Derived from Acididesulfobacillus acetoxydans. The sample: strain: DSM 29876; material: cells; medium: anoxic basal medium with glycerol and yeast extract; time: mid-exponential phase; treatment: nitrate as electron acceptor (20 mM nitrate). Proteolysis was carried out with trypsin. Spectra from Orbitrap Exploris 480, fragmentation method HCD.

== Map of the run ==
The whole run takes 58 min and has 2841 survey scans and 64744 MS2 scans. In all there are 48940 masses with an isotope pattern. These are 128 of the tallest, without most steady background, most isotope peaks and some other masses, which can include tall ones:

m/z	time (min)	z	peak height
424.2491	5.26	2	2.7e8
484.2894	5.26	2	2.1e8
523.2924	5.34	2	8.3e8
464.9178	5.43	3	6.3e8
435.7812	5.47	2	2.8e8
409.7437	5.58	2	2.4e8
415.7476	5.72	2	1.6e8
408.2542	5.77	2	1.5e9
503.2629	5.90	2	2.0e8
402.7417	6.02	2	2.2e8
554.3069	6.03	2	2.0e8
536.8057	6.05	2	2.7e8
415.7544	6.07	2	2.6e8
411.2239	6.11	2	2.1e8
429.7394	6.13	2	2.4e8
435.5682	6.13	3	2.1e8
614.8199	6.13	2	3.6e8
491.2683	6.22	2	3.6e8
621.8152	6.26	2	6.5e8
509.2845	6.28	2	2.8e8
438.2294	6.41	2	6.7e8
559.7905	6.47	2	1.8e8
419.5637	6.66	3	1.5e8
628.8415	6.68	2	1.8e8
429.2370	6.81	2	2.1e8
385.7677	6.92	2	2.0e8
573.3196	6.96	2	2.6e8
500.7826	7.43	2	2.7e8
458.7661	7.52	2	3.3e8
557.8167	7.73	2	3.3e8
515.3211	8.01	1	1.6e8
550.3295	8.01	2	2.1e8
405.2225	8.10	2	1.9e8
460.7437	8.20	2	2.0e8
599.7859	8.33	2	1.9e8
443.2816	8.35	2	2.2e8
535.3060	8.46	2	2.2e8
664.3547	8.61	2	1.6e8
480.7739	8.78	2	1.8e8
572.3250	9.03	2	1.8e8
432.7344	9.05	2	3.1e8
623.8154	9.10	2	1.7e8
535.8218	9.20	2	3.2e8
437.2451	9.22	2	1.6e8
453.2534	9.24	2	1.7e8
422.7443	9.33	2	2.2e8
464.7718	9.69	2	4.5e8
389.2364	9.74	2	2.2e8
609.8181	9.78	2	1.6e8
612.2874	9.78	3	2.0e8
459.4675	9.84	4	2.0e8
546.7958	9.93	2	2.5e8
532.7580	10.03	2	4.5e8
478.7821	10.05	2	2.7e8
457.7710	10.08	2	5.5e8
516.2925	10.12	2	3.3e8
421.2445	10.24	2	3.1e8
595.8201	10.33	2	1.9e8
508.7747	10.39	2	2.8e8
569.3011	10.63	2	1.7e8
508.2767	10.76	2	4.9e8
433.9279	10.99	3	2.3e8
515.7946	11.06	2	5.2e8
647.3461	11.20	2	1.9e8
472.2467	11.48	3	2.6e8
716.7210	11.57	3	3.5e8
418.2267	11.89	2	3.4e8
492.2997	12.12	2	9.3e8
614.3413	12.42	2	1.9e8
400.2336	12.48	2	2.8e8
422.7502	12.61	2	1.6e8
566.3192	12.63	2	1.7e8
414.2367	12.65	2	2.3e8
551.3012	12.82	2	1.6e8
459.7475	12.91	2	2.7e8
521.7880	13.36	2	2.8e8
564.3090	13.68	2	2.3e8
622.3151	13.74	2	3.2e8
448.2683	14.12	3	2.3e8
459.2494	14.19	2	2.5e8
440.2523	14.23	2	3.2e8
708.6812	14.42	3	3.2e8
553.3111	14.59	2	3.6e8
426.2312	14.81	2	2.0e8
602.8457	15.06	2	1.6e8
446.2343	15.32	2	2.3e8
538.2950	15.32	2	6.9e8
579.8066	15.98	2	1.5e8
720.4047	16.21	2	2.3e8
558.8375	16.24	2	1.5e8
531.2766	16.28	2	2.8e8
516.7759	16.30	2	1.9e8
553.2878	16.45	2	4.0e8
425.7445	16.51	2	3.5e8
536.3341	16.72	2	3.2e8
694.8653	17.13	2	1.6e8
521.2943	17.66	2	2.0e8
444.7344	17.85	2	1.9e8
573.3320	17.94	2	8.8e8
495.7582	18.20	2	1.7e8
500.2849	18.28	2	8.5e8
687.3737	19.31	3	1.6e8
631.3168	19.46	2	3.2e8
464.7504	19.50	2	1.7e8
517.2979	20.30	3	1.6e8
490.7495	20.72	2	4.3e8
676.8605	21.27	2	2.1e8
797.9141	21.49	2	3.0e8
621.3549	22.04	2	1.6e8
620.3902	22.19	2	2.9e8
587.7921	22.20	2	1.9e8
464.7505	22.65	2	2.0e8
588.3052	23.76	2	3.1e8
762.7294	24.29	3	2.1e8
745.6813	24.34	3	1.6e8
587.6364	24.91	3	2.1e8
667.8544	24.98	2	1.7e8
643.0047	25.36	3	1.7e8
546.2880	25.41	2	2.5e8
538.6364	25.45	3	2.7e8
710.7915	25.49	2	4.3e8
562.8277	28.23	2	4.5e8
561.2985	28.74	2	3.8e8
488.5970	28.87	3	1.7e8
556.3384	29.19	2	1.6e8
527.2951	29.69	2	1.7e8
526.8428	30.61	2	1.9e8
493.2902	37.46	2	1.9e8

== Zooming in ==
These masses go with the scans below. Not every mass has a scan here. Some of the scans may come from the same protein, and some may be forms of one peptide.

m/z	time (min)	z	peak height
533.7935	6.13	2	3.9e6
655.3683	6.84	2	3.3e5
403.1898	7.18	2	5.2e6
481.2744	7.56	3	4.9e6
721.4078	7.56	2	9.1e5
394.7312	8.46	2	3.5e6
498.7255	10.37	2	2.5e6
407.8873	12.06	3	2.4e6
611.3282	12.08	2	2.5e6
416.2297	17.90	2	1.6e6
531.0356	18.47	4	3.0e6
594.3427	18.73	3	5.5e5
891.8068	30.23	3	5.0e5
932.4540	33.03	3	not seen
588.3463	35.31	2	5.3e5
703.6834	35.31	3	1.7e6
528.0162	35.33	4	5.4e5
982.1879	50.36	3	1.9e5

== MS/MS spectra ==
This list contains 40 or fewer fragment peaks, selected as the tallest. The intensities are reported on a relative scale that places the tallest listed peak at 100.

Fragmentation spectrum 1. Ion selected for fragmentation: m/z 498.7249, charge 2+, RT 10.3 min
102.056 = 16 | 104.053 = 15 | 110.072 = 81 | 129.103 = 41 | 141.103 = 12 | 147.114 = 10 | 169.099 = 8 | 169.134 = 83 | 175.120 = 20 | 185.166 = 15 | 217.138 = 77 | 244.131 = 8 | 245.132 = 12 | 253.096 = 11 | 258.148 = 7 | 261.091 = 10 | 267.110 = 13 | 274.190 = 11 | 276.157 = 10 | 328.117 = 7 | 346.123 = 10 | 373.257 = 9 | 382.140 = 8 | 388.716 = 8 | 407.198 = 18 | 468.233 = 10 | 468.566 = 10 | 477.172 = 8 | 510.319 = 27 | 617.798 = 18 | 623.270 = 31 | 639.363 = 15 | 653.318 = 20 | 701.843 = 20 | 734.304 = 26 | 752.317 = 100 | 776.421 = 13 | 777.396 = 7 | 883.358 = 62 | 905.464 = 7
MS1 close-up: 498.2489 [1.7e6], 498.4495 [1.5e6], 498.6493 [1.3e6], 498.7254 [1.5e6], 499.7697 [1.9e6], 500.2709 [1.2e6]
Hits:
1. LMESEMEK, very strong
From: Chaperone protein ClpB (clpB, A0A8S0WGE1)
Annotation: imm E 102.056, imm M 104.053, y1-H2O 129.103, y1 147.114, a2 217.138, b2 245.132, y2-H2O 258.148, internal ME 261.091, y2 276.157, y3 407.198, y5 623.270, y6-H2O 734.304, y6 752.317, y7 883.358
Likely also present: VLKDHEPEHPAAEEEHEHVVR/5 at m/z 498.25, with y1 175.120, y2 274.190, y3 373.257, y4 510.319, y5 639.363, y6 776.421, y7 905.464

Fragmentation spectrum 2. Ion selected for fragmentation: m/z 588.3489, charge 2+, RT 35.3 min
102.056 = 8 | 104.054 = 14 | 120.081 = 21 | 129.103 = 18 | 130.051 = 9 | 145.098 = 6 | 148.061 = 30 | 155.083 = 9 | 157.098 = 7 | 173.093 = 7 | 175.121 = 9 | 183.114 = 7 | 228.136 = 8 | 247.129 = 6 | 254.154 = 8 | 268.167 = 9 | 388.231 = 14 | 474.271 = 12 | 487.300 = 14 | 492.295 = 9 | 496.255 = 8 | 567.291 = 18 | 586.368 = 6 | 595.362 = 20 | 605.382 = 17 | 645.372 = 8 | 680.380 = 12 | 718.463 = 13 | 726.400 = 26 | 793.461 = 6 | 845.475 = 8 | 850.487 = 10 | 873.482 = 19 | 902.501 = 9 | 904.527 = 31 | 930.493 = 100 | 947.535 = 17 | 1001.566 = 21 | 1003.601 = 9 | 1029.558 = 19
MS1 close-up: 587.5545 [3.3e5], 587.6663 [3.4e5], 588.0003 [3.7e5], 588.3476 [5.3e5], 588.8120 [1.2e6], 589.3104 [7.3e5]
Hits:
1. ATVGEILFLGR, very strong
From: ABC transporter (DEACI_1617, A0A8S0WN26)
Annotation: imm E 102.056, imm F 120.081, a2 145.098, b2-H2O 155.083, b2 173.093, y1 175.121, b3-H2O 254.154, y4 492.295, y5 605.382, y6 718.463, y8 904.527, b10 1001.566, y9 1003.601
Likely also present: RPIIDMFGVE/2 at m/z 588.81, with y1 148.061, y2 247.129, b5 595.362, b6 726.400, b8 930.493, b9 1029.558

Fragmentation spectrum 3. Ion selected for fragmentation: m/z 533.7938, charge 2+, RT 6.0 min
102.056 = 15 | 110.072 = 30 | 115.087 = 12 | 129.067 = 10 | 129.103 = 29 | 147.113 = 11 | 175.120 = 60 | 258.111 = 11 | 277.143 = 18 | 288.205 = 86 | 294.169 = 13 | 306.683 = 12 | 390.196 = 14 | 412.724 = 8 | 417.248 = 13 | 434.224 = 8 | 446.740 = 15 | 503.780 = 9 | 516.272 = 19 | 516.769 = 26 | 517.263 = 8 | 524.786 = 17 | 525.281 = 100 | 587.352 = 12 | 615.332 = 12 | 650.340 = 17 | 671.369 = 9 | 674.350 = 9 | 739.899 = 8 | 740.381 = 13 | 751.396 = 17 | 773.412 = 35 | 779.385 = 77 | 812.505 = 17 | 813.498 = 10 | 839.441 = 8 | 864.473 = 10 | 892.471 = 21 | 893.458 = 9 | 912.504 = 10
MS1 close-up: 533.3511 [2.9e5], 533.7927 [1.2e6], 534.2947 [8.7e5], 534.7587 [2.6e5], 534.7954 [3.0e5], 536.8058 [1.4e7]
Hits:
1. HRVQEELR, very strong
From: Chaperone protein ClpB (clpB, A0A8S0WGE1)
Annotation: imm E 102.056, imm H 110.072, y1 175.120, internal QE 258.111, b2-NH3 277.143, y2 288.205, b2 294.169, b6++ 390.196, y3 417.248, b7++ 446.740, precursor-H2O++ 524.786, precursor-NH3++ 525.281, b5 650.340, y5 674.350, y6 773.412, b6 779.385, a7 864.473, b7 892.471

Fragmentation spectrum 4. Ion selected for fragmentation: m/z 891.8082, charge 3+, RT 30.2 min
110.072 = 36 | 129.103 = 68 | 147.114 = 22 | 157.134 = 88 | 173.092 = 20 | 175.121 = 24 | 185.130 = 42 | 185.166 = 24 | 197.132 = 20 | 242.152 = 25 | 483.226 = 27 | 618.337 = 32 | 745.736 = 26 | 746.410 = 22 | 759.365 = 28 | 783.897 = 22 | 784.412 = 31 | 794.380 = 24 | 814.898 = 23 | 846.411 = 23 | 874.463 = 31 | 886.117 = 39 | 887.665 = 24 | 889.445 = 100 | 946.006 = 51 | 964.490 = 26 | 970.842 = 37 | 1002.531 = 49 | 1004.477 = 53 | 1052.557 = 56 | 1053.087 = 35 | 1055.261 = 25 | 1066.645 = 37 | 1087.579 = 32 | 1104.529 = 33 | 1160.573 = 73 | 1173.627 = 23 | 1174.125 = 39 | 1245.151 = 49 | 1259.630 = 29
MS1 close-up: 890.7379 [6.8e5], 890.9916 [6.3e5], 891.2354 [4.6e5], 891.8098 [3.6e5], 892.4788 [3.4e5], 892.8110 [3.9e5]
Hits:
1. ALGSGNAVLLPNHGLVGVGTSPEEAWK, very strong
From: Class II Aldolase and Adducin N-terminal domain protein (DEACI_0872, A0A8S0W9M7)
Annotation: imm H 110.072, y1-H2O 129.103, y1 147.114, a2 157.134, b2 185.130, b3 242.152, b6-NH3 483.226, internal PNHGLV 618.337, y6 759.365, y15++ 783.897, y7 846.411, precursor-NH3+++ 886.117, y17++ 889.445, y18++ 946.006, y19++ 1002.531, y9 1004.477, y21++ 1087.579, y11 1160.573, y25++ 1245.151, y12 1259.630

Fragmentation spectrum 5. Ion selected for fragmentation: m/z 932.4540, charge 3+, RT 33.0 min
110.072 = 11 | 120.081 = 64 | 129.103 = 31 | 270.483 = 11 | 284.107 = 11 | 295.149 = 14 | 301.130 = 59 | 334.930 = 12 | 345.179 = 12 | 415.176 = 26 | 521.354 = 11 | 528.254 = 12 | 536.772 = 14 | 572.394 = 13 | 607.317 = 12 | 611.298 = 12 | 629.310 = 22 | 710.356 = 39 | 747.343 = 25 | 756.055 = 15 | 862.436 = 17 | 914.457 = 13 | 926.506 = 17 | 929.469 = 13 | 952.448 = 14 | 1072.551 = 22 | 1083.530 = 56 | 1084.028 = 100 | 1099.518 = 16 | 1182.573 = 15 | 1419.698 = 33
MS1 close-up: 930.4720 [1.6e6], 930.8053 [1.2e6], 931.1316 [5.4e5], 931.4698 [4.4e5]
Hits:
1. YHNITPPEFFEPYSPLHFDQTSK picked at isotope +1, strong
From: Glycosyl transferase, family 1 (DEACI_0196, A0A8S0X2X4)
Annotation: imm H 110.072, imm F 120.081, y1-H2O 129.103, b2 301.130, b3 415.176, b4 528.254, y9++ 536.772, b5-H2O 611.298, b5 629.310, y12++ 710.356, internal PPEFFE 747.343, b8 952.448, y9 1072.551, y18++ 1083.530, y18++ iso1 1084.028, b9 1099.518, y12 1419.698

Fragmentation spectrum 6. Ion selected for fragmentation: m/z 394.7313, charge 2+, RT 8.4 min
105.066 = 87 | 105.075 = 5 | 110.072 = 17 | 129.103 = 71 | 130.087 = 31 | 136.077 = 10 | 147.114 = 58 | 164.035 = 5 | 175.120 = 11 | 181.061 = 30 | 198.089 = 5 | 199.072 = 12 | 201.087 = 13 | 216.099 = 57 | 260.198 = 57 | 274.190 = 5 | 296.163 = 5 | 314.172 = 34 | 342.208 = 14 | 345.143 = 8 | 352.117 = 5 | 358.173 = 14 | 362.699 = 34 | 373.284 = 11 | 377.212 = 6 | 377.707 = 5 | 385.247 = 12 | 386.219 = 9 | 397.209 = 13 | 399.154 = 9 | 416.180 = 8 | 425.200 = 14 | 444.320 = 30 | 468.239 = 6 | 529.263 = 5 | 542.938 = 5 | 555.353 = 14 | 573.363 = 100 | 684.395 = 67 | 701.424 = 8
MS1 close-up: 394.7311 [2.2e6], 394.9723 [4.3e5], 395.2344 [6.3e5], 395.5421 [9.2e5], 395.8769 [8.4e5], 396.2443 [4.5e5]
Hits:
1. SQEAIIK, very strong
From: Chaperone protein ClpB (clpB, A0A8S0WGE1)
Annotation: y1-H2O 129.103, y1-NH3 130.087, y1 147.114, b2-H2O 198.089, b2-NH3 199.072, internal EA 201.087, b2 216.099, y2 260.198, internal EAI-H2O 296.163, internal EAI 314.172, y6-H2O++ 342.208, b3 345.143, y3 373.284, precursor-NH3++ 386.219, b4-NH3 399.154, b4 416.180, y4 444.320, b5 529.263, y5-H2O 555.353, y5 573.363, y6-NH3 684.395, y6 701.424

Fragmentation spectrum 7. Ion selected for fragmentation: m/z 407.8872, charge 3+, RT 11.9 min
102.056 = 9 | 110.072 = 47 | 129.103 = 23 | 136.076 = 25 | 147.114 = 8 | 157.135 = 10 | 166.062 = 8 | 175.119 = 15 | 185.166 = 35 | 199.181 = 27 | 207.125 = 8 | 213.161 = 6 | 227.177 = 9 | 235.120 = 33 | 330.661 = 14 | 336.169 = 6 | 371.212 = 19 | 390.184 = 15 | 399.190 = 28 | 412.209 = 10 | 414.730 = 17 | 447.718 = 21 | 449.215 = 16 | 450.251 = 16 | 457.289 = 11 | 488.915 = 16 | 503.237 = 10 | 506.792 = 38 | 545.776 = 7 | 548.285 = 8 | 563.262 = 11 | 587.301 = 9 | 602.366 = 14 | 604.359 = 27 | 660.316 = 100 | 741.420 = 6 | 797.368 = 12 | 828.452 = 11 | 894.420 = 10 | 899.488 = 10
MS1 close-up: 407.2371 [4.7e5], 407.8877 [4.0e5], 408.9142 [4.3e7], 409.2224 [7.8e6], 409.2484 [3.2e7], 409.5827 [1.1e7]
Hits:
1. ILTPHPGEMAR, very strong
From: Bifunctional NAD(P)H-hydrate repair enzyme (nnrE, A0A8S0Y2D9)
Annotation: imm E 102.056, imm H 110.072, y1 175.119, a2 199.181, internal PH-CO 207.125, b2 227.177, internal PH 235.120, y6++ 330.661, internal TPH 336.169, y7-H2O++ 390.184, y7++ 399.190, y8++ 447.718, y10-H2O++ 545.776, y5 563.262, y6 660.316, y7 797.368, y8 894.420

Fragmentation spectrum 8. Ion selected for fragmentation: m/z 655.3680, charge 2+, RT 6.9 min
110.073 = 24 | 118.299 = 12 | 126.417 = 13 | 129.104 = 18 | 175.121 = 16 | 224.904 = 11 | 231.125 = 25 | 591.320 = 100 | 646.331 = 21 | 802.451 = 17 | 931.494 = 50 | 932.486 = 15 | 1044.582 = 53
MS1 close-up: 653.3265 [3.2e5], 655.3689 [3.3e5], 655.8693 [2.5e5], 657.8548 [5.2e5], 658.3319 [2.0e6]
Hits:
1. KHIEKDAALER, very strong
From: Chaperone protein ClpB (clpB, A0A8S0WGE1)
Annotation: imm H 110.073, y1 175.121, y10++ 591.320, y7 802.451, y8 931.494, y9 1044.582

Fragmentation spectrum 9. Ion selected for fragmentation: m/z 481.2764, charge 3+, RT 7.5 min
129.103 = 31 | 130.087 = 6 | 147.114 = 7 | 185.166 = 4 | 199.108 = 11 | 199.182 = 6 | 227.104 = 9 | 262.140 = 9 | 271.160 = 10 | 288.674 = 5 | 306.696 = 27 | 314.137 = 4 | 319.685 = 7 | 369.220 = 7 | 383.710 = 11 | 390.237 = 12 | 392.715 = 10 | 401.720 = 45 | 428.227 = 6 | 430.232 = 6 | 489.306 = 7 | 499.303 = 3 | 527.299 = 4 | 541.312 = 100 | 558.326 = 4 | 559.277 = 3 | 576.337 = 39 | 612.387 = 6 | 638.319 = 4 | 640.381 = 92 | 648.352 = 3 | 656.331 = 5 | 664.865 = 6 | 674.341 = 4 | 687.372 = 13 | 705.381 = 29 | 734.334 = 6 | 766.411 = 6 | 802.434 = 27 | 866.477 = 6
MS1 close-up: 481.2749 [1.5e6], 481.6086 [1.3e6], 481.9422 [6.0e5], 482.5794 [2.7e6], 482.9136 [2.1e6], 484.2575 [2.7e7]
Hits:
1. IVRGDVPESVKDK, very strong
From: Chaperone protein ClpB (clpB, A0A8S0WGE1)
Annotation: y1-H2O 129.103, y1-NH3 130.087, y1 147.114, a2 185.166, internal PE-CO 199.108, internal PE 227.104, y2 262.140, b5++ 271.160, y5++ 288.674, internal PES 314.137, b7++ 369.220, y3 390.237, y7-H2O++ 392.715, y7++ 401.720, internal VRGD 428.227, internal SVKD 430.232, y4 489.306, b5 541.312, y5-H2O 558.326, y5 576.337, a6 612.387, b6 640.381, b12++ 648.352, internal PESVKD 656.331, y12++ 664.865, y6-H2O 687.372, y6 705.381, y7 802.434, b8 866.477

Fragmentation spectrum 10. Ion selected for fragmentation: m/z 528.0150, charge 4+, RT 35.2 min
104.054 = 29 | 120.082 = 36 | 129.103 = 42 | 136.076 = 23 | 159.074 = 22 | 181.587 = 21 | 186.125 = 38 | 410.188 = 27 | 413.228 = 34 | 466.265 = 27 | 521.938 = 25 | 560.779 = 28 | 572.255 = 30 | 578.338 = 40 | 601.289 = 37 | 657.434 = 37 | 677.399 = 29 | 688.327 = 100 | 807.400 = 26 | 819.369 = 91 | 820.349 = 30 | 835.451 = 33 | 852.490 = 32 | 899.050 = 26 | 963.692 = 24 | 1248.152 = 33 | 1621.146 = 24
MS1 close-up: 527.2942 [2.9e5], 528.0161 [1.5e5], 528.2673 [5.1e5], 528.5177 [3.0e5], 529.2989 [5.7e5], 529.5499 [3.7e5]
Hits:
1. LFKDMTVLENVMSGMHTR, strong
From: ABC transporter (DEACI_1617, A0A8S0WN26)
Annotation: imm M 104.054, imm F 120.082, b3-H2O++ 186.125, y7++ 410.188, y3 413.228, b8-NH3++ 466.265, y10-H2O++ 572.255, y5 601.289, y6 688.327, y7 819.369, b7 835.451

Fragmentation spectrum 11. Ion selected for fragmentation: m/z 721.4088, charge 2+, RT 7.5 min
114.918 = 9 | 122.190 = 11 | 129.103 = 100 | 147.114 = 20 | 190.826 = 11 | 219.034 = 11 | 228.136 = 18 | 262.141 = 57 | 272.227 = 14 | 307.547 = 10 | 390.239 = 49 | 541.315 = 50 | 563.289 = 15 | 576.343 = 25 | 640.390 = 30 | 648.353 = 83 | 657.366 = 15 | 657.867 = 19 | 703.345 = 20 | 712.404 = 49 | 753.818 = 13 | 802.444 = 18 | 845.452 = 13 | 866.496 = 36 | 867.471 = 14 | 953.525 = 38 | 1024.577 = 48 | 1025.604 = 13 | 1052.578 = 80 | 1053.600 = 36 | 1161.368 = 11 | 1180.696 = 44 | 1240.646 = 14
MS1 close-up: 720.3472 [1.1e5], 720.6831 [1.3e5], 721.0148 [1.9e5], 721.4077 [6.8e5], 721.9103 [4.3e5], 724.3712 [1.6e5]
The same neutral mass as scan 9, at another charge and at about the same time. Shared peaks include scan 9's b6, b8, b12++, y1, y2, y3, y5 and y7.
Hits:
1. IVRGDVPESVKDK, very strong
From: Chaperone protein ClpB (clpB, A0A8S0WGE1)
Annotation: y1-H2O 129.103, y1 147.114, y2 262.141, y3 390.239, b5 541.315, y5 576.343, b6 640.390, b12++ 648.353, precursor-H2O++ 712.404, y7 802.444, b8 866.496, b9 953.525, b10 1052.578, b11 1180.696

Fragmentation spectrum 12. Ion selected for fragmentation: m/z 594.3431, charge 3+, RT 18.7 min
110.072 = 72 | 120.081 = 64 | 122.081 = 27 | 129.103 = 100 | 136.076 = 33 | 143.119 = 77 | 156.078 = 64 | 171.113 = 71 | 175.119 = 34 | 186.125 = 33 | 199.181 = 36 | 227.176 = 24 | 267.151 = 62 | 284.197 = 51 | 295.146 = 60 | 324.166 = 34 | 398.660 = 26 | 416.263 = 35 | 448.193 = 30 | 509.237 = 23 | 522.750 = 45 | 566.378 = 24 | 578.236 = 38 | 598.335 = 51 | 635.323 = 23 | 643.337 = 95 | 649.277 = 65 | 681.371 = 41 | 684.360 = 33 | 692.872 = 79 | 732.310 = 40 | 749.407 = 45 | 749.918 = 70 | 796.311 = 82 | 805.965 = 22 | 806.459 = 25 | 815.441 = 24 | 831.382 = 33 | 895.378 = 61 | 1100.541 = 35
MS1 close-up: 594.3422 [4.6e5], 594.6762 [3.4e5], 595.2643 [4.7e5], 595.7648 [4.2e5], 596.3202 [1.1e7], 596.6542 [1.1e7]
Hits:
1. AVILVGKGNNGGDGLAVAR, very strong
From: Bifunctional NAD(P)H-hydrate repair enzyme (nnrE, A0A8S0Y2D9)
Annotation: a2 143.119, b2 171.113, y1 175.119, b3 284.197, y4 416.263, y14++ 643.337, y15++ 692.872, y16++ 749.407, y9 815.441, y12 1100.541

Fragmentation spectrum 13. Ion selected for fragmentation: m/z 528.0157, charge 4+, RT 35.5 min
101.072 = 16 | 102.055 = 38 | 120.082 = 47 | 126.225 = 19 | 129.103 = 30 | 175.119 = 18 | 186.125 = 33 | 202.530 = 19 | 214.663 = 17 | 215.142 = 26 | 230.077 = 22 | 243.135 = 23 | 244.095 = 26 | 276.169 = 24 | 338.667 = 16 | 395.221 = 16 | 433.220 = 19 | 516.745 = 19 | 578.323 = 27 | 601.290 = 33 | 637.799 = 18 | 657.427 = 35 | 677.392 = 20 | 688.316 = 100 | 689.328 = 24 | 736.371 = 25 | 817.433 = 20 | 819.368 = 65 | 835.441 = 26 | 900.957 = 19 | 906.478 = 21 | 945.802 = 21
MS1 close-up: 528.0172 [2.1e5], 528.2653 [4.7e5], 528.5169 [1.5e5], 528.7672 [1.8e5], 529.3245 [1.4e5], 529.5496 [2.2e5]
The same precursor as scan 10 and at about the same time. Shared peaks include that scan's b7, y5, y6 and y7.
Hits:
1. LFKDMTVLENVMSGMHTR, strong
From: ABC transporter (DEACI_1617, A0A8S0WN26)
Annotation: imm E 102.055, imm F 120.082, y1 175.119, b3-H2O++ 186.125, internal LE-CO 215.142, internal LE 243.135, internal EN 244.095, y2 276.169, y3-H2O 395.221, y9++ 516.745, y5 601.290, y11++ 637.799, y6 688.316, b6 736.371, b7-H2O 817.433, y7 819.368, b7 835.441

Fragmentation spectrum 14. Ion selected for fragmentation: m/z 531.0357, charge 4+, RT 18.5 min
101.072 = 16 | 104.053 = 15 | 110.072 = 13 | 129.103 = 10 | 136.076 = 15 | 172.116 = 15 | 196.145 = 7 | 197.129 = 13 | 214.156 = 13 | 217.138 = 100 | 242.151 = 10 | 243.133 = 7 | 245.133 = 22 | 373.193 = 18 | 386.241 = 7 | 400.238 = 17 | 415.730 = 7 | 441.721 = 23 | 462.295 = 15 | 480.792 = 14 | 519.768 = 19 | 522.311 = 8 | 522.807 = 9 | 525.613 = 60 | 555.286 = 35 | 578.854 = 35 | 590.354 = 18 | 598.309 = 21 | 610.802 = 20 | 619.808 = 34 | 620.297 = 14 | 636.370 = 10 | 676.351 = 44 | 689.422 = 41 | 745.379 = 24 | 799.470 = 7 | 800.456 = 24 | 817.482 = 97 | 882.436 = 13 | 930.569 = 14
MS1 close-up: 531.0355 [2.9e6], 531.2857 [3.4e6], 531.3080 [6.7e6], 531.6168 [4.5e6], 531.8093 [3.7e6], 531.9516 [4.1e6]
Hits:
1. TSLAQEGYDPVYGARPLKR, weak
From: Chaperone protein ClpB (clpB, A0A8S0WGE1), if the peptide is right
Annotation: imm Q 101.072, imm Y 136.076, y10+++ 386.241, y8++ 480.792, y10++ 578.854, y11++ 636.370
Likely also present: MIQVQTTLK/2 at m/z 531.31, with b2 245.133, b3 373.193, y4 462.295, y5 590.354, y6 689.422, y7 817.482

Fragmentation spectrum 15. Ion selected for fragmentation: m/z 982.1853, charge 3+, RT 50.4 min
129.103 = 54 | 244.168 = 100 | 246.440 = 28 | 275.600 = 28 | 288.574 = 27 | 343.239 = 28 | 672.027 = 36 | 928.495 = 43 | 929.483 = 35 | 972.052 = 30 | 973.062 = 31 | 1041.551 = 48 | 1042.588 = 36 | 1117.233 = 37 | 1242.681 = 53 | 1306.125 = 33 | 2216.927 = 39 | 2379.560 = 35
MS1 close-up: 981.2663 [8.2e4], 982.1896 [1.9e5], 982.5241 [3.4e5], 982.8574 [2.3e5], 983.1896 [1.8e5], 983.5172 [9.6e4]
Hits:
1. AESNGNSLVEPEHLLLSLLEQGDGVVPK, weak
From: Chaperone protein ClpB (clpB, A0A8S0WGE1), if the peptide is right
Annotation: y1-H2O 129.103, y2 244.168, y3 343.239, y10 1041.551

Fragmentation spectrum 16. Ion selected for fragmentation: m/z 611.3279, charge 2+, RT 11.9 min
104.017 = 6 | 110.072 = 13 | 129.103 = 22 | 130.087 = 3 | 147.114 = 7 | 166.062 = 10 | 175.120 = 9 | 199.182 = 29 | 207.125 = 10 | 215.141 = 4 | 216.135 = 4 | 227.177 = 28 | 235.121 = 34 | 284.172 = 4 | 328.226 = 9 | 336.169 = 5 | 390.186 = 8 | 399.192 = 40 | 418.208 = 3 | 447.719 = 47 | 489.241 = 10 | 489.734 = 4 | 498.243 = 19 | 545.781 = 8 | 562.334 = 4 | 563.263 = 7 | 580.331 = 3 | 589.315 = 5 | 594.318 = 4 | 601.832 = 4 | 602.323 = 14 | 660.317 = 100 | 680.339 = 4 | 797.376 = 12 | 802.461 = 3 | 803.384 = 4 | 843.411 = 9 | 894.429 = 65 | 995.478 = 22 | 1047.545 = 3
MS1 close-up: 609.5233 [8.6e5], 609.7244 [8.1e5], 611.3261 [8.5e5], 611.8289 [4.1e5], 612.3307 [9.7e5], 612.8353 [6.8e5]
The same neutral mass as scan 7, at another charge and at about the same time. The peaks in common include scan 7's b2, y1, y5, y6, y7, y7++, y8 and y8++.
Hits:
1. ILTPHPGEMAR, very strong
From: Bifunctional NAD(P)H-hydrate repair enzyme (nnrE, A0A8S0Y2D9)
Annotation: imm H 110.072, y1 175.120, a2 199.182, internal PH-CO 207.125, internal LT 215.141, b2 227.177, internal PH 235.121, b3 328.226, internal TPH 336.169, y7-H2O++ 390.186, y7++ 399.192, y8++ 447.719, y9-H2O++ 489.241, y9-NH3++ 489.734, y9++ 498.243, y10-H2O++ 545.781, b5 562.334, y5 563.263, precursor-H2O++ 602.323, y6 660.317, y7 797.376, y8 894.429, y9 995.478

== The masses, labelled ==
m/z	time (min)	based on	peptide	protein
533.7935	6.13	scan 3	HRVQEELR	clpB
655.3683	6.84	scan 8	KHIEKDAALER	clpB
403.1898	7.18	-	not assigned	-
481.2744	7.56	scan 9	IVRGDVPESVKDK	clpB
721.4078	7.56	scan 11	IVRGDVPESVKDK	clpB
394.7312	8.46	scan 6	SQEAIIK	clpB
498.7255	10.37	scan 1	LMESEMEK	clpB
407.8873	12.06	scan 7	ILTPHPGEMAR	nnrE
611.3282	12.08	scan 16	ILTPHPGEMAR	nnrE
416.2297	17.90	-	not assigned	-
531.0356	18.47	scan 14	TSLAQEGYDPVYGARPLKR (uncertain)	clpB, if the peptide is right
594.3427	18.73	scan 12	AVILVGKGNNGGDGLAVAR	nnrE
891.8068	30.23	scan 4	ALGSGNAVLLPNHGLVGVGTSPEEAWK	Class II Aldolase and Adducin N-terminal domain protein (A0A8S0W9M7)
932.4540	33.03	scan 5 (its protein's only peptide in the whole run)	YHNITPPEFFEPYSPLHFDQTSK picked at isotope +1	Glycosyl transferase, family 1 (A0A8S0X2X4) (rests on one peptide)
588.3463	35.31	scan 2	ATVGEILFLGR	ABC transporter (A0A8S0WN26)
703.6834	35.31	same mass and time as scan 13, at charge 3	LFKDMTVLENVMSGMHTR	ABC transporter (A0A8S0WN26)
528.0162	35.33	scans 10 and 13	LFKDMTVLENVMSGMHTR	ABC transporter (A0A8S0WN26)
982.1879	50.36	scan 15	AESNGNSLVEPEHLLLSLLEQGDGVVPK (uncertain)	clpB, if the peptide is right

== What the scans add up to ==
- Scans 1, 3, 6, 8, 9 and 11: 5 peptides of Chaperone protein ClpB (clpB, A0A8S0WGE1). These scans cover residues 12-18, 226-238, 323-333, 554-561 and 743-750 of its 865 residues. Scans 14 and 15 may belong here too.
- Scans 2, 10 and 13: 2 peptides of ABC transporter (DEACI_1617, A0A8S0WN26). These scans cover residues 55-65 and 89-106 of its 256 residues.
- Scans 7, 12 and 16: 2 peptides of Bifunctional NAD(P)H-hydrate repair enzyme (nnrE, A0A8S0Y2D9). These scans cover residues 56-74 and 388-398 of its 528 residues.